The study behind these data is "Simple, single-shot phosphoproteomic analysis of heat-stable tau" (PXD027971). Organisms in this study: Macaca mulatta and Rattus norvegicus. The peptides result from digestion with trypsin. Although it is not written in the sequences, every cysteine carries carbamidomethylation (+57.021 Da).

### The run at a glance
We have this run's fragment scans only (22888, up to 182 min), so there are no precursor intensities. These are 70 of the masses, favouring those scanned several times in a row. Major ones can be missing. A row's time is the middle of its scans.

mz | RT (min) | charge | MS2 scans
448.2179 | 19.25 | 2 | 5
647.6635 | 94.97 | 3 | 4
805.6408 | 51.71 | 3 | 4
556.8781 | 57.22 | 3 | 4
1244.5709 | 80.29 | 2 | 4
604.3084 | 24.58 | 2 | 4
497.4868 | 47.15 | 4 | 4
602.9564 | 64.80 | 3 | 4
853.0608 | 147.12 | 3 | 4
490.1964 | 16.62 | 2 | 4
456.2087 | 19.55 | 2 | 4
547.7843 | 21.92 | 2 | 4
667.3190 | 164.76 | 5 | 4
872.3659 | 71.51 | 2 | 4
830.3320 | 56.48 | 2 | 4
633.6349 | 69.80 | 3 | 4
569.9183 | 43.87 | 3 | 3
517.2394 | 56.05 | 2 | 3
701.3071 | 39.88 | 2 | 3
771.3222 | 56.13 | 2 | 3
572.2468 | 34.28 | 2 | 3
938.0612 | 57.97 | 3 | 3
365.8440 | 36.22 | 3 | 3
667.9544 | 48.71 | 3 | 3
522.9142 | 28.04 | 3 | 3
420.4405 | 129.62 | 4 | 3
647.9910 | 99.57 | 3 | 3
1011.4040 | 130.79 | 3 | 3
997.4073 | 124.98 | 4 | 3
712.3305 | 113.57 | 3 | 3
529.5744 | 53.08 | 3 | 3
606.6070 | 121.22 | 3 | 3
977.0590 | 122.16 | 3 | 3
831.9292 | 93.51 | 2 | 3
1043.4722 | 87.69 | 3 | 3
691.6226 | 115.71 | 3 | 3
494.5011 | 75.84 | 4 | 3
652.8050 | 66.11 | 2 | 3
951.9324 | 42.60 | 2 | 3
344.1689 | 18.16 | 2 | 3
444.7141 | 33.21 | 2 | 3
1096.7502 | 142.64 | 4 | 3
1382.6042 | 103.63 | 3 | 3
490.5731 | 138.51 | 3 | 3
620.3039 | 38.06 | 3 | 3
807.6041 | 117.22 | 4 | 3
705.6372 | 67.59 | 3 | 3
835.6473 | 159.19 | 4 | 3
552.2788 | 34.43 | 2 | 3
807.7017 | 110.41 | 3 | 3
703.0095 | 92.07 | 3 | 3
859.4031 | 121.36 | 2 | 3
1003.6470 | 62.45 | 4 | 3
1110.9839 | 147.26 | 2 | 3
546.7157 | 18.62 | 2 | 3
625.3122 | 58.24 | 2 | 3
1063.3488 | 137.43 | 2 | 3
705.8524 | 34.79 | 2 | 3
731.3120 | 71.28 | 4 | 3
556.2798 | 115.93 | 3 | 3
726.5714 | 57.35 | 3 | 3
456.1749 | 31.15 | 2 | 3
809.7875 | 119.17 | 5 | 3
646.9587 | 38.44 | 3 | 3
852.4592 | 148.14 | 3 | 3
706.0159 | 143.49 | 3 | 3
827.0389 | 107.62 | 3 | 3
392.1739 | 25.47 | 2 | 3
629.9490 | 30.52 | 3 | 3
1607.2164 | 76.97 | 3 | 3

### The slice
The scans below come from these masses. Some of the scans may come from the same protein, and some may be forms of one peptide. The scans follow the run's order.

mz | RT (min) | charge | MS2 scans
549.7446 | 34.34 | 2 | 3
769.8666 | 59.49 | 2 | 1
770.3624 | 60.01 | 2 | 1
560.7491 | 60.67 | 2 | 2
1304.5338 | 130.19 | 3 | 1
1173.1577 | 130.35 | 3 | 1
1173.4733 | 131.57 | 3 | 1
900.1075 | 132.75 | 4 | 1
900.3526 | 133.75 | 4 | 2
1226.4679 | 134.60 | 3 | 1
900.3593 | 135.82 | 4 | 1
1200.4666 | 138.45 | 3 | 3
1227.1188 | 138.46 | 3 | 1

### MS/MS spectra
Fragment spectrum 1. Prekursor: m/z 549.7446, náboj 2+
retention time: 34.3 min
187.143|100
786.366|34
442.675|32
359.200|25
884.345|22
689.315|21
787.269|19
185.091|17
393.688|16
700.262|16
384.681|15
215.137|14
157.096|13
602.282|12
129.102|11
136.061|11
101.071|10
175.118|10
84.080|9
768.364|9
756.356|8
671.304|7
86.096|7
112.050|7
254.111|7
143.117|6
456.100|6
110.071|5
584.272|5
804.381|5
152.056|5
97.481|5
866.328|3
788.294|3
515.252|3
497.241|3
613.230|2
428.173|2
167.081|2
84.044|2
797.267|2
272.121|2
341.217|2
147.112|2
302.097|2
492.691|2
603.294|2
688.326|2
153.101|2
Call: TLPSSSS(ph)PSR 70%; else TLPSSS(ph)SPSR 25%
The fragments leave the site open.
Source protein: AN1-type zinc finger protein 2B (Zfand2b, Q4KLG9, Rattus norvegicus)
What each peak is (best match):
187.143|100 "a2"
786.366|34 "y8-H3PO4"
442.675|32 "y8++"
359.200|25 "y3"
884.345|22 "y8"
689.315|21 "y7-H3PO4"
787.269|19 "unassigned"
185.091|17 "int PS"
393.688|16 "y8-H3PO4++"
700.262|16 "y6"
384.681|15 "unassigned"
215.137|14 "b2"
157.096|13 "int PS-CO"
602.282|12 "y6-H3PO4"
129.102|11 "unassigned"
136.061|11 "unassigned"
101.071|10 "unassigned"
175.118|10 "y1"
84.080|9 "unassigned"
768.364|9 "unassigned"
756.356|8 "unassigned"
671.304|7 "unassigned"
86.096|7 "immonium L/I"
112.050|7 "unassigned"
254.111|7 "int PSS-H2O"
143.117|6 "unassigned"
456.100|6 "unassigned"
110.071|5 "unassigned"
584.272|5 "unassigned"
804.381|5 "unassigned"
152.056|5 "unassigned"
97.481|5 "unassigned"
866.328|3 "y8-H2O"
788.294|3 "unassigned"
515.252|3 "y5-H3PO4"
497.241|3 "unassigned"
613.230|2 "y5"
428.173|2 "unassigned"
167.081|2 "int PS-H2O"
84.044|2 "unassigned"
797.267|2 "unassigned"
272.121|2 "int PSS"
341.217|2 "unassigned"
147.112|2 "unassigned"
302.097|2 "unassigned"
492.691|2 "unassigned"
603.294|2 "unassigned"
688.326|2 "unassigned"
153.101|2 "unassigned"

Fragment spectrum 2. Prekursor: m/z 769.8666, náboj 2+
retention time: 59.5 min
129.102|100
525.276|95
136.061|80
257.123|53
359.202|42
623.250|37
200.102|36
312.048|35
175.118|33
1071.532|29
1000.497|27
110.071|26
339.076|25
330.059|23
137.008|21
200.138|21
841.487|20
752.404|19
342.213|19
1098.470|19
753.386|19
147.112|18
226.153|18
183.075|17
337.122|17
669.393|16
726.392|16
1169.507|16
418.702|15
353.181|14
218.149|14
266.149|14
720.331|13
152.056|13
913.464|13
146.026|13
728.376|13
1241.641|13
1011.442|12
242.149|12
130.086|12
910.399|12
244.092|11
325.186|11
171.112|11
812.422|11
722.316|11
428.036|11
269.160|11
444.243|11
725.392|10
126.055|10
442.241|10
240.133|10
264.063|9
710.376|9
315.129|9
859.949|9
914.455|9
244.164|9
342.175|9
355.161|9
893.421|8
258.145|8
Call: AQGLASTSTVPS(ph)PSR 99%
Source protein: AN1-type zinc finger protein 2B (Zfand2b, Q4KLG9, Rattus norvegicus)
What each peak is:
129.102|100 "unassigned"
525.276|95 "y5-H3PO4"
136.061|80 "unassigned"
257.123|53 "b3"
359.202|42 "y3"
623.250|37 "y5"
200.102|36 "b2"
312.048|35 "unassigned"
175.118|33 "y1"
1071.532|29 "y11-H3PO4"
1000.497|27 "y10-H3PO4"
110.071|26 "unassigned"
339.076|25 "unassigned"
330.059|23 "unassigned"
137.008|21 "unassigned"
200.138|21 "unassigned"
841.487|20 "unassigned"
752.404|19 "unassigned"
342.213|19 "unassigned"
1098.470|19 "y10"
753.386|19 "unassigned"
147.112|18 "unassigned"
226.153|18 "unassigned"
183.075|17 "b2-NH3"
337.122|17 "unassigned"
669.393|16 "unassigned"
726.392|16 "unassigned"
1169.507|16 "y11"
418.702|15 "unassigned"
353.181|14 "b4-NH3"
218.149|14 "unassigned"
266.149|14 "unassigned"
720.331|13 "unassigned"
152.056|13 "unassigned"
913.464|13 "y9-H3PO4"
146.026|13 "unassigned"
728.376|13 "unassigned"
1241.641|13 "y13-H3PO4"
1011.442|12 "y9"
242.149|12 "int GLA"
130.086|12 "unassigned"
910.399|12 "y8"
244.092|11 "unassigned"
325.186|11 "unassigned"
171.112|11 "unassigned"
812.422|11 "y8-H3PO4"
722.316|11 "y6"
428.036|11 "unassigned"
269.160|11 "unassigned"
444.243|11 "unassigned"
725.392|10 "y7-H3PO4"
126.055|10 "unassigned"
442.241|10 "unassigned"
240.133|10 "unassigned"
264.063|9 "unassigned"
710.376|9 "unassigned"
315.129|9 "unassigned"
859.949|9 "unassigned"
914.455|9 "unassigned"
244.164|9 "unassigned"
342.175|9 "y3-NH3"
355.161|9 "unassigned"
893.421|8 "unassigned"
258.145|8 "unassigned"

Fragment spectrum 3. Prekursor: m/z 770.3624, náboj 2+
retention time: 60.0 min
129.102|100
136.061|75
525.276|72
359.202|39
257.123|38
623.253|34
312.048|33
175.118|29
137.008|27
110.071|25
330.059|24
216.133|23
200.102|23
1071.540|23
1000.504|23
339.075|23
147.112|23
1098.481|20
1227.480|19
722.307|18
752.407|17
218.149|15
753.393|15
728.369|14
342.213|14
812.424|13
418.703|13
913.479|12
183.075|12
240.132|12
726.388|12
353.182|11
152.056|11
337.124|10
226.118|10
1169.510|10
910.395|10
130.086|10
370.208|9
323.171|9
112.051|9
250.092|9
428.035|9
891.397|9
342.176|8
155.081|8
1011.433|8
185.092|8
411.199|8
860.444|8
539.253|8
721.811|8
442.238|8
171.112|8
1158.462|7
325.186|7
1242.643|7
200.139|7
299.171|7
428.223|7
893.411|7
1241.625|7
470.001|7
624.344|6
Call: AQGLASTSTVPS(ph)PSR isolated at M+1 99%
Source protein: AN1-type zinc finger protein 2B (Zfand2b, Q4KLG9, Rattus norvegicus)
What each peak is:
129.102|100 "unassigned"
136.061|75 "unassigned"
525.276|72 "y5-H3PO4"
359.202|39 "y3"
257.123|38 "b3"
623.253|34 "y5"
312.048|33 "unassigned"
175.118|29 "y1"
137.008|27 "unassigned"
110.071|25 "unassigned"
330.059|24 "unassigned"
216.133|23 "unassigned"
200.102|23 "b2"
1071.540|23 "y11-H3PO4"
1000.504|23 "y10-H3PO4"
339.075|23 "unassigned"
147.112|23 "unassigned"
1098.481|20 "y10"
1227.480|19 "unassigned"
722.307|18 "unassigned"
752.407|17 "unassigned"
218.149|15 "unassigned"
753.393|15 "unassigned"
728.369|14 "unassigned"
342.213|14 "a4"
812.424|13 "y8-H3PO4"
418.703|13 "unassigned"
913.479|12 "y9-H3PO4"
183.075|12 "b2-NH3"
240.132|12 "unassigned"
726.388|12 "unassigned"
353.182|11 "b4-NH3"
152.056|11 "unassigned"
337.124|10 "unassigned"
226.118|10 "unassigned"
1169.510|10 "y11"
910.395|10 "y8"
130.086|10 "unassigned"
370.208|9 "b4"
323.171|9 "unassigned"
112.051|9 "unassigned"
250.092|9 "unassigned"
428.035|9 "unassigned"
891.397|9 "unassigned"
342.176|8 "y3-NH3"
155.081|8 "unassigned"
1011.433|8 "y9"
185.092|8 "unassigned"
411.199|8 "unassigned"
860.444|8 "unassigned"
539.253|8 "unassigned"
721.811|8 "unassigned"
442.238|8 "unassigned"
171.112|8 "unassigned"
1158.462|7 "unassigned"
325.186|7 "unassigned"
1242.643|7 "unassigned"
200.139|7 "unassigned"
299.171|7 "int QGL"
428.223|7 "y4-H3PO4"
893.411|7 "unassigned"
1241.625|7 "y13-H3PO4"
470.001|7 "unassigned"
624.344|6 "y6-H3PO4"

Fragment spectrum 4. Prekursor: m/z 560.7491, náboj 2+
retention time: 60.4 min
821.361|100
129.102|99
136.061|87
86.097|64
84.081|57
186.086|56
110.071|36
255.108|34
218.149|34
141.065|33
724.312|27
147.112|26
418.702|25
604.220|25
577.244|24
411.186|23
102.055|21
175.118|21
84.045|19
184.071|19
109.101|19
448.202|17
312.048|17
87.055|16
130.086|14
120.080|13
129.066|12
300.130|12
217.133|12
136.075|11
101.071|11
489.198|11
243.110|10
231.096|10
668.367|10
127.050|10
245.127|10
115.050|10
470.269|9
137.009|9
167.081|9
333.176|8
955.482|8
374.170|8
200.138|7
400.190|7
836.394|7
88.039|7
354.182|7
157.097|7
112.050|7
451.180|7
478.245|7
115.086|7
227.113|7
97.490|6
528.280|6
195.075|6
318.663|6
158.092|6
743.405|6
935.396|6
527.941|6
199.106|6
Call: GGANPFEDDAK 99%
Source protein: Protein kinase C and casein kinase substrate in neurons protein 1 (Pacsin1, Q9Z0W5, Rattus norvegicus)
What each peak is:
821.361|100 "y7"
129.102|99 "y1-H2O"
136.061|87 "unassigned"
86.097|64 "unassigned"
84.081|57 "immonium K-NH3"
186.086|56 "b3"
110.071|36 "unassigned"
255.108|34 "unassigned"
218.149|34 "y2"
141.065|33 "unassigned"
724.312|27 "y6"
147.112|26 "y1"
418.702|25 "unassigned"
604.220|25 "int PFEDD"
577.244|24 "y5"
411.186|23 "y7++"
102.055|21 "immonium E"
175.118|21 "unassigned"
84.045|19 "immonium E-H2O"
184.071|19 "unassigned"
109.101|19 "unassigned"
448.202|17 "y4"
312.048|17 "unassigned"
87.055|16 "a2"
130.086|14 "y1-NH3"
120.080|13 "immonium F"
129.066|12 "unassigned"
300.130|12 "b4"
217.133|12 "unassigned"
136.075|11 "unassigned"
101.071|11 "unassigned"
489.198|11 "int PFED"
243.110|10 "unassigned"
231.096|10 "unassigned"
668.367|10 "unassigned"
127.050|10 "unassigned"
245.127|10 "unassigned"
115.050|10 "b2"
470.269|9 "unassigned"
137.009|9 "unassigned"
167.081|9 "unassigned"
333.176|8 "y3"
955.482|8 "unassigned"
374.170|8 "int PFE"
200.138|7 "y2-H2O"
400.190|7 "unassigned"
836.394|7 "unassigned"
88.039|7 "immonium D"
354.182|7 "unassigned"
157.097|7 "unassigned"
112.050|7 "unassigned"
451.180|7 "unassigned"
478.245|7 "unassigned"
115.086|7 "unassigned"
227.113|7 "unassigned"
97.490|6 "unassigned"
528.280|6 "unassigned"
195.075|6 "unassigned"
318.663|6 "unassigned"
158.092|6 "a3"
743.405|6 "unassigned"
935.396|6 "unassigned"
527.941|6 "unassigned"
199.106|6 "unassigned"

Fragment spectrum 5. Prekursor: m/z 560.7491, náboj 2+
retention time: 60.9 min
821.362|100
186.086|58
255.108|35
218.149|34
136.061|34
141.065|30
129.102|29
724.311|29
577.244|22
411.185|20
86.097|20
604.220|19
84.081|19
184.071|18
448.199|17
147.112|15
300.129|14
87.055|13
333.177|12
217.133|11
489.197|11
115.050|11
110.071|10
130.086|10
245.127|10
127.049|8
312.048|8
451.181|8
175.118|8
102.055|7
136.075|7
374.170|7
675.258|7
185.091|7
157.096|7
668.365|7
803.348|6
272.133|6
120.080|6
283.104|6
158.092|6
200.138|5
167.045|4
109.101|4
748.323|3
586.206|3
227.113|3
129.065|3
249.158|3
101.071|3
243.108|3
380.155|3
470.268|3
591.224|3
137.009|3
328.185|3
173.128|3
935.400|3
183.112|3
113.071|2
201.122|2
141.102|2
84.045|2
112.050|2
Same precursor as scan 4. Recurring here: that scan's y1, y2, y3, y4, y5, y6, y7 and y7++.
Call: GGANPFEDDAK 99%
Source protein: Protein kinase C and casein kinase substrate in neurons protein 1 (Pacsin1, Q9Z0W5, Rattus norvegicus)
What each peak is:
821.362|100 "y7"
186.086|58 "b3"
255.108|35 "unassigned"
218.149|34 "y2"
136.061|34 "unassigned"
141.065|30 "unassigned"
129.102|29 "y1-H2O"
724.311|29 "y6"
577.244|22 "y5"
411.185|20 "y7++"
86.097|20 "unassigned"
604.220|19 "int PFEDD"
84.081|19 "immonium K-NH3"
184.071|18 "unassigned"
448.199|17 "y4"
147.112|15 "y1"
300.129|14 "b4"
87.055|13 "a2"
333.177|12 "y3"
217.133|11 "int PF-CO"
489.197|11 "int PFED"
115.050|11 "b2"
110.071|10 "unassigned"
130.086|10 "y1-NH3"
245.127|10 "int PF"
127.049|8 "unassigned"
312.048|8 "unassigned"
451.181|8 "unassigned"
175.118|8 "unassigned"
102.055|7 "immonium E"
136.075|7 "unassigned"
374.170|7 "int PFE"
675.258|7 "int PFEDDA"
185.091|7 "unassigned"
157.096|7 "unassigned"
668.365|7 "unassigned"
803.348|6 "y7-H2O"
272.133|6 "a4"
120.080|6 "immonium F"
283.104|6 "b4-NH3"
158.092|6 "a3"
200.138|5 "y2-H2O"
167.045|4 "unassigned"
109.101|4 "unassigned"
748.323|3 "unassigned"
586.206|3 "unassigned"
227.113|3 "unassigned"
129.065|3 "int GA"
249.158|3 "unassigned"
101.071|3 "int GA-CO"
243.108|3 "int GAN"
380.155|3 "b5-NH3"
470.268|3 "unassigned"
591.224|3 "unassigned"
137.009|3 "unassigned"
328.185|3 "unassigned"
173.128|3 "unassigned"
935.400|3 "y8"
183.112|3 "unassigned"
113.071|2 "unassigned"
201.122|2 "y2-NH3"
141.102|2 "unassigned"
84.045|2 "immonium E-H2O"
112.050|2 "unassigned"

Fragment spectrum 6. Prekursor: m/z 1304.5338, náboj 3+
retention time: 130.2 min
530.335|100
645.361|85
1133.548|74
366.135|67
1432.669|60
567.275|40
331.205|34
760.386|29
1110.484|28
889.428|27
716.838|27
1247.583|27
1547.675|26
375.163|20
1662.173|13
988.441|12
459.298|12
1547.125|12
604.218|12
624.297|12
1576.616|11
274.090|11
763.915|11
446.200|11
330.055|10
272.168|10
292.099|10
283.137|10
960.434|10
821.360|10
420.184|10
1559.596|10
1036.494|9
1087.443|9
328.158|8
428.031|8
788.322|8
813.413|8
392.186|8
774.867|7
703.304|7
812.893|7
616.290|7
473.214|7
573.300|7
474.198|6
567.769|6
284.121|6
Call: GQAYAT(ph)EWSDDESGNPFGGNEAN(deam)GGANPFEDDAKGVR isolated at M+1 90%
Source protein: Protein kinase C and casein kinase substrate in neurons protein 1 (Pacsin1, Q9Z0W5, Rattus norvegicus)
What each peak is:
530.335|100 "y5"
645.361|85 "y6"
1133.548|74 "y10"
366.135|67 "unassigned"
1432.669|60 "y14"
567.275|40 "y10++"
331.205|34 "y3"
760.386|29 "y7"
1110.484|28 "y22++"
889.428|27 "y8"
716.838|27 "y14++"
1247.583|27 "y11"
1547.675|26 "y15"
375.163|20 "unassigned"
1662.173|13 "unassigned"
988.441|12 "unassigned"
459.298|12 "y4"
1547.125|12 "y30-NH3++"
604.218|12 "int PFEDD"
624.297|12 "y11++"
1576.616|11 "unassigned"
274.090|11 "unassigned"
763.915|11 "unassigned"
446.200|11 "unassigned"
330.055|10 "unassigned"
272.168|10 "unassigned"
292.099|10 "unassigned"
283.137|10 "int ANP"
960.434|10 "unassigned"
821.360|10 "unassigned"
420.184|10 "b4"
1559.596|10 "unassigned"
1036.494|9 "y9"
1087.443|9 "unassigned"
328.158|8 "unassigned"
428.031|8 "unassigned"
788.322|8 "unassigned"
813.413|8 "unassigned"
392.186|8 "a4"
774.867|7 "unassigned"
703.304|7 "b7-H3PO4"
812.893|7 "unassigned"
616.290|7 "unassigned"
473.214|7 "b5-H2O"
573.300|7 "unassigned"
474.198|6 "b5-NH3"
567.769|6 "unassigned"
284.121|6 "unassigned"

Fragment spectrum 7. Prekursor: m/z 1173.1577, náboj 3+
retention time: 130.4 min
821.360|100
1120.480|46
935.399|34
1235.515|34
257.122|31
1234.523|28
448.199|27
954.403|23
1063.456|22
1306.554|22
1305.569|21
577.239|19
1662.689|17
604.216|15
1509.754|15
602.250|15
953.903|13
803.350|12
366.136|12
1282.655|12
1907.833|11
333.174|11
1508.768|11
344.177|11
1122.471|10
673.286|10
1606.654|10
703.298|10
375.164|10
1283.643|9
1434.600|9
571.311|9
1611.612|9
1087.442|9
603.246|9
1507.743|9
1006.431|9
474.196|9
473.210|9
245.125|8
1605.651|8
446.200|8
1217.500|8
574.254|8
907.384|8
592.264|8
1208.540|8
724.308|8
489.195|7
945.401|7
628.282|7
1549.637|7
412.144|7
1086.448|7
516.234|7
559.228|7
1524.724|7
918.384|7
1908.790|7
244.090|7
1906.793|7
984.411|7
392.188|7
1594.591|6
Relative to scan 4, this peptide measures about 2396.97 Da heavier. The peaks in common include that scan's y3, y4, y5, y6 and y7.
Call: GQAYATEWSDDESGNPFGGNEANGGANPFEDDAK 90%
Source protein: Protein kinase C and casein kinase substrate in neurons protein 1 (Pacsin1, Q9Z0W5, Rattus norvegicus)
What each peak is:
821.360|100 "y7"
1120.480|46 "y11"
935.399|34 "y8"
1235.515|34 "unassigned"
257.122|31 "b3"
1234.523|28 "y12"
448.199|27 "y4"
954.403|23 "y19++ iso1"
1063.456|22 "y10"
1306.554|22 "unassigned"
1305.569|21 "y13"
577.239|19 "y5"
1662.689|17 "y17"
604.216|15 "int PFEDD"
1509.754|15 "unassigned"
602.250|15 "int PFGGNE"
953.903|13 "y19++"
803.350|12 "unassigned"
366.136|12 "unassigned"
1282.655|12 "unassigned"
1907.833|11 "unassigned"
333.174|11 "y3"
1508.768|11 "unassigned"
344.177|11 "unassigned"
1122.471|10 "unassigned"
673.286|10 "unassigned"
1606.654|10 "y16 iso1"
703.298|10 "b7-H2O"
375.164|10 "unassigned"
1283.643|9 "unassigned"
1434.600|9 "y14"
571.311|9 "unassigned"
1611.612|9 "b15"
1087.442|9 "unassigned"
603.246|9 "unassigned"
1507.743|9 "unassigned"
1006.431|9 "y9"
474.196|9 "b5-NH3"
473.210|9 "b5-H2O"
245.125|8 "int PF"
1605.651|8 "y16"
446.200|8 "unassigned"
1217.500|8 "y12-NH3"
574.254|8 "b6-H2O"
907.384|8 "b8"
592.264|8 "b6"
1208.540|8 "unassigned"
724.308|8 "y6"
489.195|7 "int PFED"
945.401|7 "y19-NH3++"
628.282|7 "unassigned"
1549.637|7 "unassigned"
412.144|7 "unassigned"
1086.448|7 "unassigned"
516.234|7 "unassigned"
559.228|7 "y5-H2O"
1524.724|7 "unassigned"
918.384|7 "y8-NH3"
1908.790|7 "unassigned"
244.090|7 "int NE"
1906.793|7 "y19"
984.411|7 "unassigned"
392.188|7 "unassigned"
1594.591|6 "b15-NH3"

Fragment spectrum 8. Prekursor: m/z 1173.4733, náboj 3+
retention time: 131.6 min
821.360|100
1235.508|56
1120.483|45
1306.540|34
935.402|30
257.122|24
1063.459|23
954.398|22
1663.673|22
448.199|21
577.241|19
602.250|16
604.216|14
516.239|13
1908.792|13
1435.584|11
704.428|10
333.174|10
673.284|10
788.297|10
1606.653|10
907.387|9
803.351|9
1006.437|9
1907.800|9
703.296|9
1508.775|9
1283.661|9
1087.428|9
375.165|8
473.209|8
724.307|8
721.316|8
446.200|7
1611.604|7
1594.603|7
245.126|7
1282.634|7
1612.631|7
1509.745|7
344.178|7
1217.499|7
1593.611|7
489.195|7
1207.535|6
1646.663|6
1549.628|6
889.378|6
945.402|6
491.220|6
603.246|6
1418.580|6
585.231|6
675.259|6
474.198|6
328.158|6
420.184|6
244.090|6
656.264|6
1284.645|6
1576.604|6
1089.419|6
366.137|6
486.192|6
Relative to scan 7, the neutral mass is about 0.95 Da heavier. The peaks in common include scan 7's y4, y5, y6, y7, y8, y9, y10 and y11. Shifted by that mass, divided by the ion's charge: that scan's y13 to 1306.540, y19++ to 954.398.
Call: GQAYATEWSDDESGNPFGGNEAN(deam)GGANPFEDDAK 98%
Source protein: Protein kinase C and casein kinase substrate in neurons protein 1 (Pacsin1, Q9Z0W5, Rattus norvegicus)
What each peak is:
821.360|100 "y7"
1235.508|56 "y12"
1120.483|45 "y11"
1306.540|34 "y13"
935.402|30 "y8"
257.122|24 "b3"
1063.459|23 "y10"
954.398|22 "y19++"
1663.673|22 "y17"
448.199|21 "y4"
577.241|19 "y5"
602.250|16 "int PFGGNE"
604.216|14 "int PFEDD"
516.239|13 "unassigned"
1908.792|13 "y19 iso1"
1435.584|11 "y14"
704.428|10 "unassigned"
333.174|10 "y3"
673.284|10 "unassigned"
788.297|10 "unassigned"
1606.653|10 "y16"
907.387|9 "b8"
803.351|9 "y7-H2O"
1006.437|9 "y9"
1907.800|9 "y19"
703.296|9 "b7-H2O"
1508.775|9 "unassigned"
1283.661|9 "unassigned"
1087.428|9 "unassigned"
375.165|8 "unassigned"
473.209|8 "b5-H2O"
724.307|8 "y6"
721.316|8 "b7"
446.200|7 "unassigned"
1611.604|7 "b15"
1594.603|7 "unassigned"
245.126|7 "int PF"
1282.634|7 "unassigned"
1612.631|7 "unassigned"
1509.745|7 "unassigned"
344.178|7 "unassigned"
1217.499|7 "y12-H2O"
1593.611|7 "unassigned"
489.195|7 "int PFED"
1207.535|6 "unassigned"
1646.663|6 "unassigned"
1549.628|6 "y15"
889.378|6 "b8-H2O"
945.402|6 "unassigned"
491.220|6 "b5"
603.246|6 "unassigned"
1418.580|6 "unassigned"
585.231|6 "unassigned"
675.259|6 "int PFEDDA"
474.198|6 "b5-NH3"
328.158|6 "unassigned"
420.184|6 "b4"
244.090|6 "int NE"
656.264|6 "unassigned"
1284.645|6 "unassigned"
1576.604|6 "unassigned"
1089.419|6 "unassigned"
366.137|6 "unassigned"
486.192|6 "unassigned"

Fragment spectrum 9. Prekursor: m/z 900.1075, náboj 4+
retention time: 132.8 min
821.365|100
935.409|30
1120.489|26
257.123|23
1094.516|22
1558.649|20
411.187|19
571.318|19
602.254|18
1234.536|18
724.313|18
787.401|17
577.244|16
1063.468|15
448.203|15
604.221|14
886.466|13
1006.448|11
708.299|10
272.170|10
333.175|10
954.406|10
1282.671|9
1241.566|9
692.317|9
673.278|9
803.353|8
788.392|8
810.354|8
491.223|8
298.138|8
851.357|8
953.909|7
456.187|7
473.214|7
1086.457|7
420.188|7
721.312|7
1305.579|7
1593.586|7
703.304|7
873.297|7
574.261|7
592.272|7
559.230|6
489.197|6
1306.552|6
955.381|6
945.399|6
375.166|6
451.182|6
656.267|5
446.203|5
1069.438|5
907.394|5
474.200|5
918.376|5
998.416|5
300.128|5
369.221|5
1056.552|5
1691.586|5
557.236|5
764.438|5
Relative to scan 7, the neutral mass is about 79.95 Da heavier. The peaks in common include that scan's y7, y8, y9, y10, y11, y12, y13 and y19++. Shifted by that mass: scan 7's b15 to 1691.586.
Call: GQAYATEWSDDES(ph)GNPFGGNEANGGANPFEDDAK 60%; else GQAYATEWS(ph)DDESGNPFGGNEANGGANPFEDDAK 35%
The fragments leave the site open.
Source protein: Protein kinase C and casein kinase substrate in neurons protein 1 (Pacsin1, Q9Z0W5, Rattus norvegicus)
What each peak is (best match):
821.365|100 "y7"
935.409|30 "y8"
1120.489|26 "y11"
257.123|23 "b3"
1094.516|22 "unassigned"
1558.649|20 "unassigned"
411.187|19 "y7++"
571.318|19 "unassigned"
602.254|18 "int PFGGNE"
1234.536|18 "y12"
724.313|18 "y6"
787.401|17 "unassigned"
577.244|16 "y5"
1063.468|15 "y10"
448.203|15 "y4"
604.221|14 "int PFEDD"
886.466|13 "unassigned"
1006.448|11 "y9"
708.299|10 "unassigned"
272.170|10 "unassigned"
333.175|10 "y3"
954.406|10 "y19++ iso1"
1282.671|9 "unassigned"
1241.566|9 "unassigned"
692.317|9 "unassigned"
673.278|9 "unassigned"
803.353|8 "unassigned"
788.392|8 "unassigned"
810.354|8 "unassigned"
491.223|8 "b5"
298.138|8 "unassigned"
851.357|8 "unassigned"
953.909|7 "y19++"
456.187|7 "unassigned"
473.214|7 "b5-H2O"
1086.457|7 "unassigned"
420.188|7 "b4"
721.312|7 "b7"
1305.579|7 "y13"
1593.586|7 "unassigned"
703.304|7 "b7-H2O"
873.297|7 "unassigned"
574.261|7 "b6-H2O"
592.272|7 "b6"
559.230|6 "y5-H2O"
489.197|6 "int PFED"
1306.552|6 "unassigned"
955.381|6 "unassigned"
945.399|6 "y19-NH3++"
375.166|6 "unassigned"
451.182|6 "unassigned"
656.267|5 "unassigned"
446.203|5 "unassigned"
1069.438|5 "unassigned"
907.394|5 "b8"
474.200|5 "b5-NH3"
918.376|5 "y8-NH3"
998.416|5 "unassigned"
300.128|5 "int ANGG"
369.221|5 "unassigned"
1056.552|5 "unassigned"
1691.586|5 "b15"
557.236|5 "unassigned"
764.438|5 "unassigned"

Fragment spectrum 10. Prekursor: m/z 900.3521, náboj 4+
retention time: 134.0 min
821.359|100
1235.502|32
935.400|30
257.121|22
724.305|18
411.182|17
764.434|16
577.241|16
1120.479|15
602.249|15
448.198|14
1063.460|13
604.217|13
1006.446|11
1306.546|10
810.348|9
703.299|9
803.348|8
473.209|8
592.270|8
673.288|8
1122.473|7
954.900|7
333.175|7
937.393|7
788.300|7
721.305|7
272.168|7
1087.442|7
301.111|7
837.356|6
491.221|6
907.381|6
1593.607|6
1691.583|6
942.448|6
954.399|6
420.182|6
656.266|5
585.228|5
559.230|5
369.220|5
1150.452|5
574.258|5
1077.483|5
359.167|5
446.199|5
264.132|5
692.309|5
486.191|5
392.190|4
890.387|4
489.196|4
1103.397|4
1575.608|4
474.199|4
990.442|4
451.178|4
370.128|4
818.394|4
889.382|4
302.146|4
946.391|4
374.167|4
Compared with scan 8, the neutral mass is about 79.98 Da heavier. Recurring here: scan 8's y7, y8, y9, y10, y11, y12, y13 and y19++. Moved by the same mass: scan 8's b15 to 1691.583.
Call: GQAYATEWS(ph)DDESGNPFGGNEAN(deam)GGANPFEDDAK 90%
Source protein: Protein kinase C and casein kinase substrate in neurons protein 1 (Pacsin1, Q9Z0W5, Rattus norvegicus)
What each peak is:
821.359|100 "y7"
1235.502|32 "y12"
935.400|30 "y8"
257.121|22 "b3"
724.305|18 "y6"
411.182|17 "y7++"
764.434|16 "unassigned"
577.241|16 "y5"
1120.479|15 "y11"
602.249|15 "int PFGGNE"
448.198|14 "y4"
1063.460|13 "y10"
604.217|13 "int PFEDD"
1006.446|11 "y9"
1306.546|10 "y13"
810.348|9 "unassigned"
703.299|9 "b7-H2O"
803.348|8 "y7-H2O"
473.209|8 "b5-H2O"
592.270|8 "b6"
673.288|8 "unassigned"
1122.473|7 "unassigned"
954.900|7 "y19++ iso1"
333.175|7 "y3"
937.393|7 "unassigned"
788.300|7 "unassigned"
721.305|7 "b7"
272.168|7 "unassigned"
1087.442|7 "unassigned"
301.111|7 "int GNE"
837.356|6 "unassigned"
491.221|6 "b5"
907.381|6 "b8"
1593.607|6 "b15-H3PO4"
1691.583|6 "b15"
942.448|6 "unassigned"
954.399|6 "y19++"
420.182|6 "b4"
656.266|5 "unassigned"
585.228|5 "unassigned"
559.230|5 "y5-H2O"
369.220|5 "unassigned"
1150.452|5 "unassigned"
574.258|5 "b6-H2O"
1077.483|5 "unassigned"
359.167|5 "int NPF"
446.199|5 "unassigned"
264.132|5 "unassigned"
692.309|5 "unassigned"
486.191|5 "unassigned"
392.190|4 "a4"
890.387|4 "b8-H2O iso1"
489.196|4 "int PFED"
1103.397|4 "unassigned"
1575.608|4 "unassigned"
474.199|4 "b5-NH3"
990.442|4 "unassigned"
451.178|4 "unassigned"
370.128|4 "unassigned"
818.394|4 "unassigned"
889.382|4 "b8-H2O"
302.146|4 "int PFG"
946.391|4 "unassigned"
374.167|4 "int PFE"

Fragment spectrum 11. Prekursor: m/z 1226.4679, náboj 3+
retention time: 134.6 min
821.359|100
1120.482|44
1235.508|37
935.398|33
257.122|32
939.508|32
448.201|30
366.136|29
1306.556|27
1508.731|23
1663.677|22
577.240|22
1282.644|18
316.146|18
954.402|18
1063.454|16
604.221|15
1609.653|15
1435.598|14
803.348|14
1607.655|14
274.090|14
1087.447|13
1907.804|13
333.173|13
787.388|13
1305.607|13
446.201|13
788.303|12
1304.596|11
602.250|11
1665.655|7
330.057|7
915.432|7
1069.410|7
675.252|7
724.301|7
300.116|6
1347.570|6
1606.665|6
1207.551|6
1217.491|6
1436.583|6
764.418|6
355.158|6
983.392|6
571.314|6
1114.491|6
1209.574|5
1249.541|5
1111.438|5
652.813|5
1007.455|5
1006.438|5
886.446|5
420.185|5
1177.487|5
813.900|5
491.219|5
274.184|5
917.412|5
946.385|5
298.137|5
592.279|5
Call: GQAYAT(ph)EWS(ph)DDESGNPFGGNEANGGANPFEDDAK 35%; else GQAYATEWS(ph)DDES(ph)GNPFGGNEANGGANPFEDDAK 30%; else GQAYAT(ph)EWSDDES(ph)GNPFGGNEANGGANPFEDDAK 20%
The fragments leave the site open.
Source protein: Protein kinase C and casein kinase substrate in neurons protein 1 (Pacsin1, Q9Z0W5, Rattus norvegicus)
What each peak is (best match):
821.359|100 "y7"
1120.482|44 "y11"
1235.508|37 "unassigned"
935.398|33 "y8"
257.122|32 "b3"
939.508|32 "unassigned"
448.201|30 "y4"
366.136|29 "unassigned"
1306.556|27 "unassigned"
1508.731|23 "unassigned"
1663.677|22 "unassigned"
577.240|22 "y5"
1282.644|18 "unassigned"
316.146|18 "y3-NH3"
954.402|18 "unassigned"
1063.454|16 "y10"
604.221|15 "int PFEDD"
1609.653|15 "unassigned"
1435.598|14 "unassigned"
803.348|14 "unassigned"
1607.655|14 "unassigned"
274.090|14 "unassigned"
1087.447|13 "unassigned"
1907.804|13 "unassigned"
333.173|13 "y3"
787.388|13 "unassigned"
1305.607|13 "unassigned"
446.201|13 "unassigned"
788.303|12 "unassigned"
1304.596|11 "unassigned"
602.250|11 "int PFGGNE"
1665.655|7 "unassigned"
330.057|7 "unassigned"
915.432|7 "unassigned"
1069.410|7 "unassigned"
675.252|7 "int PFEDDA"
724.301|7 "y6"
300.116|6 "unassigned"
1347.570|6 "unassigned"
1606.665|6 "unassigned"
1207.551|6 "unassigned"
1217.491|6 "y12-NH3"
1436.583|6 "unassigned"
764.418|6 "unassigned"
355.158|6 "unassigned"
983.392|6 "unassigned"
571.314|6 "unassigned"
1114.491|6 "unassigned"
1209.574|5 "unassigned"
1249.541|5 "unassigned"
1111.438|5 "unassigned"
652.813|5 "unassigned"
1007.455|5 "unassigned"
1006.438|5 "y9"
886.446|5 "unassigned"
420.185|5 "b4"
1177.487|5 "unassigned"
813.900|5 "unassigned"
491.219|5 "b5"
274.184|5 "unassigned"
917.412|5 "unassigned"
946.385|5 "unassigned"
298.137|5 "unassigned"
592.279|5 "unassigned"

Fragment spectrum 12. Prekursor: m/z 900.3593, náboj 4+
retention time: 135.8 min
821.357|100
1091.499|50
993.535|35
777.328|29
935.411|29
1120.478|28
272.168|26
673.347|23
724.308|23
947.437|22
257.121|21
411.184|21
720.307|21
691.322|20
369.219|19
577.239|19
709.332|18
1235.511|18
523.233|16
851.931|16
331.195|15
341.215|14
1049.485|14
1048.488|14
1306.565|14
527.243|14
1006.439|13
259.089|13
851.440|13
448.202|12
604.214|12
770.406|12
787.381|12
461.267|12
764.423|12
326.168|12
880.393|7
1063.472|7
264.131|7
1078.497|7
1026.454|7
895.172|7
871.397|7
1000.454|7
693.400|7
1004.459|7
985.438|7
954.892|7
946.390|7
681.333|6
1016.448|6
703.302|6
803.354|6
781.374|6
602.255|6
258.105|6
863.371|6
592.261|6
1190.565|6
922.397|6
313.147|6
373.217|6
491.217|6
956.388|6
Call: GQAYAT(ph)EWSDDESGNPFGGNEAN(deam)GGANPFEDDAK 45%; else GQAYATEWS(ph)DDESGNPFGGNEANGGANPFEDDAK isolated at M+1 20%; else GQAYATEWSDDES(ph)GNPFGGNEANGGANPFEDDAK isolated at M+1 20%; else something unlisted 15%
Source protein: Protein kinase C and casein kinase substrate in neurons protein 1 (Pacsin1, Q9Z0W5, Rattus norvegicus)
What each peak is (best match):
821.357|100 "y7"
1091.499|50 "unassigned"
993.535|35 "unassigned"
777.328|29 "unassigned"
935.411|29 "y8"
1120.478|28 "y11"
272.168|26 "unassigned"
673.347|23 "unassigned"
724.308|23 "y6"
947.437|22 "unassigned"
257.121|21 "b3"
411.184|21 "y7++"
720.307|21 "unassigned"
691.322|20 "unassigned"
369.219|19 "unassigned"
577.239|19 "y5"
709.332|18 "unassigned"
1235.511|18 "y12"
523.233|16 "y10-H2O++"
851.931|16 "unassigned"
331.195|15 "unassigned"
341.215|14 "unassigned"
1049.485|14 "unassigned"
1048.488|14 "unassigned"
1306.565|14 "y13"
527.243|14 "unassigned"
1006.439|13 "y9"
259.089|13 "unassigned"
851.440|13 "unassigned"
448.202|12 "y4"
604.214|12 "unassigned"
770.406|12 "unassigned"
787.381|12 "unassigned"
461.267|12 "unassigned"
764.423|12 "unassigned"
326.168|12 "unassigned"
880.393|7 "unassigned"
1063.472|7 "y10"
264.131|7 "unassigned"
1078.497|7 "unassigned"
1026.454|7 "unassigned"
895.172|7 "unassigned"
871.397|7 "unassigned"
1000.454|7 "unassigned"
693.400|7 "unassigned"
1004.459|7 "unassigned"
985.438|7 "unassigned"
954.892|7 "unassigned"
946.390|7 "unassigned"
681.333|6 "unassigned"
1016.448|6 "unassigned"
703.302|6 "b7-H3PO4"
803.354|6 "y7-H2O"
781.374|6 "unassigned"
602.255|6 "int PFGGNE"
258.105|6 "unassigned"
863.371|6 "unassigned"
592.261|6 "unassigned"
1190.565|6 "unassigned"
922.397|6 "unassigned"
313.147|6 "unassigned"
373.217|6 "unassigned"
491.217|6 "b5"
956.388|6 "unassigned"

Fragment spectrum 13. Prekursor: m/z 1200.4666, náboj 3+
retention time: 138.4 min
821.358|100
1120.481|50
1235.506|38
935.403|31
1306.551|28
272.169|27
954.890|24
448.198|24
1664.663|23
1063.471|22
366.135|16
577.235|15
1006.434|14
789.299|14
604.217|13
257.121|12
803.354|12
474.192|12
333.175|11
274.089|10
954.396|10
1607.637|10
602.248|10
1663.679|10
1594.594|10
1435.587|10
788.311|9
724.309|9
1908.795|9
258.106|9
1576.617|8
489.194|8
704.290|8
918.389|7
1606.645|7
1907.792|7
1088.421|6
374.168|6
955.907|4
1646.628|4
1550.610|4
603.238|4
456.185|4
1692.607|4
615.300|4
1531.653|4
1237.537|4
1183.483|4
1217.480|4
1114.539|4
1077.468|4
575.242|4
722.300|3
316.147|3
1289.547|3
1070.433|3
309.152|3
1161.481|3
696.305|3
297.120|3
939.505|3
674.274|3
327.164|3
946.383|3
Call: GQAYAT(ph)EWSDDESGNPFGGNEAN(deam)GGANPFEDDAK isolated at M+1 90%
Source protein: Protein kinase C and casein kinase substrate in neurons protein 1 (Pacsin1, Q9Z0W5, Rattus norvegicus)
What each peak is:
821.358|100 "y7"
1120.481|50 "y11"
1235.506|38 "y12"
935.403|31 "y8"
1306.551|28 "y13"
272.169|27 "unassigned"
954.890|24 "y19++ iso1"
448.198|24 "y4"
1664.663|23 "unassigned"
1063.471|22 "y10"
366.135|16 "unassigned"
577.235|15 "y5"
1006.434|14 "y9"
789.299|14 "unassigned"
604.217|13 "int PFEDD"
257.121|12 "b3"
803.354|12 "y7-H2O"
474.192|12 "b5-NH3"
333.175|11 "y3"
274.089|10 "unassigned"
954.396|10 "y19++"
1607.637|10 "y16 iso1"
602.248|10 "int PFGGNE"
1663.679|10 "y17"
1594.594|10 "unassigned"
1435.587|10 "y14"
788.311|9 "unassigned"
724.309|9 "y6"
1908.795|9 "y19 iso1"
258.106|9 "unassigned"
1576.617|8 "unassigned"
489.194|8 "int PFED"
704.290|8 "unassigned"
918.389|7 "y8-NH3"
1606.645|7 "y16"
1907.792|7 "y19"
1088.421|6 "unassigned"
374.168|6 "int PFE"
955.907|4 "unassigned"
1646.628|4 "y17-NH3"
1550.610|4 "unassigned"
603.238|4 "unassigned"
456.185|4 "unassigned"
1692.607|4 "unassigned"
615.300|4 "unassigned"
1531.653|4 "unassigned"
1237.537|4 "unassigned"
1183.483|4 "unassigned"
1217.480|4 "unassigned"
1114.539|4 "unassigned"
1077.468|4 "unassigned"
575.242|4 "unassigned"
722.300|3 "unassigned"
316.147|3 "y3-NH3"
1289.547|3 "unassigned"
1070.433|3 "unassigned"
309.152|3 "unassigned"
1161.481|3 "unassigned"
696.305|3 "unassigned"
297.120|3 "unassigned"
939.505|3 "unassigned"
674.274|3 "unassigned"
327.164|3 "unassigned"
946.383|3 "unassigned"

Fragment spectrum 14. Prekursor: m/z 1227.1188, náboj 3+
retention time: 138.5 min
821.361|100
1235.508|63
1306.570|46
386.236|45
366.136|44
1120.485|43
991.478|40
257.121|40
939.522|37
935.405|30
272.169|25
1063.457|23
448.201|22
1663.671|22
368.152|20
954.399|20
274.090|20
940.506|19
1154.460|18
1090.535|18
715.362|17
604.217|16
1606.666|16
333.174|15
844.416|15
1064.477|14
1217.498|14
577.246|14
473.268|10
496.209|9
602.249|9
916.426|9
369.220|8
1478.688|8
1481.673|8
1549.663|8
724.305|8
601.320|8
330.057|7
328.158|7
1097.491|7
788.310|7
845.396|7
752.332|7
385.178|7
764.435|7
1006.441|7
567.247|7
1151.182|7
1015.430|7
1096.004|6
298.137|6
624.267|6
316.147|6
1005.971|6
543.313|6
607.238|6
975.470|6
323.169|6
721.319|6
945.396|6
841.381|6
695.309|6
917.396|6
Call: GQAYATEWS(ph)DDES(ph)GNPFGGNEAN(deam)GGANPFEDDAK isolated at M+1 90%
Source protein: Protein kinase C and casein kinase substrate in neurons protein 1 (Pacsin1, Q9Z0W5, Rattus norvegicus)
What each peak is:
821.361|100 "y7"
1235.508|63 "y12"
1306.570|46 "unassigned"
386.236|45 "unassigned"
366.136|44 "unassigned"
1120.485|43 "y11"
991.478|40 "unassigned"
257.121|40 "b3"
939.522|37 "unassigned"
935.405|30 "y8"
272.169|25 "unassigned"
1063.457|23 "y10"
448.201|22 "y4"
1663.671|22 "y17"
368.152|20 "unassigned"
954.399|20 "y19++"
274.090|20 "unassigned"
940.506|19 "unassigned"
1154.460|18 "unassigned"
1090.535|18 "unassigned"
715.362|17 "unassigned"
604.217|16 "int PFEDD"
1606.666|16 "y16"
333.174|15 "y3"
844.416|15 "unassigned"
1064.477|14 "unassigned"
1217.498|14 "y12-H2O"
577.246|14 "y5"
473.268|10 "unassigned"
496.209|9 "unassigned"
602.249|9 "int PFGGNE"
916.426|9 "unassigned"
369.220|8 "unassigned"
1478.688|8 "unassigned"
1481.673|8 "unassigned"
1549.663|8 "unassigned"
724.305|8 "y6"
601.320|8 "unassigned"
330.057|7 "unassigned"
328.158|7 "unassigned"
1097.491|7 "unassigned"
788.310|7 "unassigned"
845.396|7 "unassigned"
752.332|7 "unassigned"
385.178|7 "unassigned"
764.435|7 "unassigned"
1006.441|7 "y9"
567.247|7 "unassigned"
1151.182|7 "unassigned"
1015.430|7 "unassigned"
1096.004|6 "unassigned"
298.137|6 "unassigned"
624.267|6 "unassigned"
316.147|6 "y3-NH3"
1005.971|6 "unassigned"
543.313|6 "unassigned"
607.238|6 "unassigned"
975.470|6 "unassigned"
323.169|6 "unassigned"
721.319|6 "b7"
945.396|6 "y19-H2O++"
841.381|6 "unassigned"
695.309|6 "unassigned"
917.396|6 "y8-H2O"

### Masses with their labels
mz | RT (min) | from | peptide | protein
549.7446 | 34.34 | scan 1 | TLPSSSS(ph)PSR (site uncertain) | Zfand2b
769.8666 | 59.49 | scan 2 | AQGLASTSTVPS(ph)PSR | Zfand2b
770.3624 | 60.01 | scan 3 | AQGLASTSTVPS(ph)PSR isolated at M+1 | Zfand2b
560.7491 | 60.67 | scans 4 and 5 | GGANPFEDDAK | Pacsin1
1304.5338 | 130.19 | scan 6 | GQAYAT(ph)EWSDDESGNPFGGNEAN(deam)GGANPFEDDAKGVR isolated at M+1 | Pacsin1
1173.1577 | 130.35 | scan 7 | GQAYATEWSDDESGNPFGGNEANGGANPFEDDAK | Pacsin1
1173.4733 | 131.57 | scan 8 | GQAYATEWSDDESGNPFGGNEAN(deam)GGANPFEDDAK | Pacsin1
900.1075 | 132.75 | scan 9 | GQAYATEWSDDES(ph)GNPFGGNEANGGANPFEDDAK (site uncertain) | Pacsin1
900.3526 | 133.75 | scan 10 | GQAYATEWS(ph)DDESGNPFGGNEAN(deam)GGANPFEDDAK | Pacsin1
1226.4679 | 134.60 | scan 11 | GQAYAT(ph)EWS(ph)DDESGNPFGGNEANGGANPFEDDAK (site uncertain) | Pacsin1
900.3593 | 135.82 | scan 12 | GQAYAT(ph)EWSDDESGNPFGGNEAN(deam)GGANPFEDDAK (modification uncertain) | Pacsin1
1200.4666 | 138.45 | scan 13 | GQAYAT(ph)EWSDDESGNPFGGNEAN(deam)GGANPFEDDAK isolated at M+1 | Pacsin1
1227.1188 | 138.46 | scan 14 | GQAYATEWS(ph)DDES(ph)GNPFGGNEAN(deam)GGANPFEDDAK isolated at M+1 | Pacsin1

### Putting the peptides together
- Scans 1, 2 and 3: 2 peptides of AN1-type zinc finger protein 2B (Zfand2b, Q4KLG9, Rattus norvegicus). These scans cover residues 152-176 of its 257 residues.
- Scans 4, 5, 6, 7, 8, 9, 10, 11, 12, 13 and 14: 3 peptides of Protein kinase C and casein kinase substrate in neurons protein 1 (Pacsin1, Q9Z0W5, Rattus norvegicus). These scans cover residues 350-386 of its 441 residues.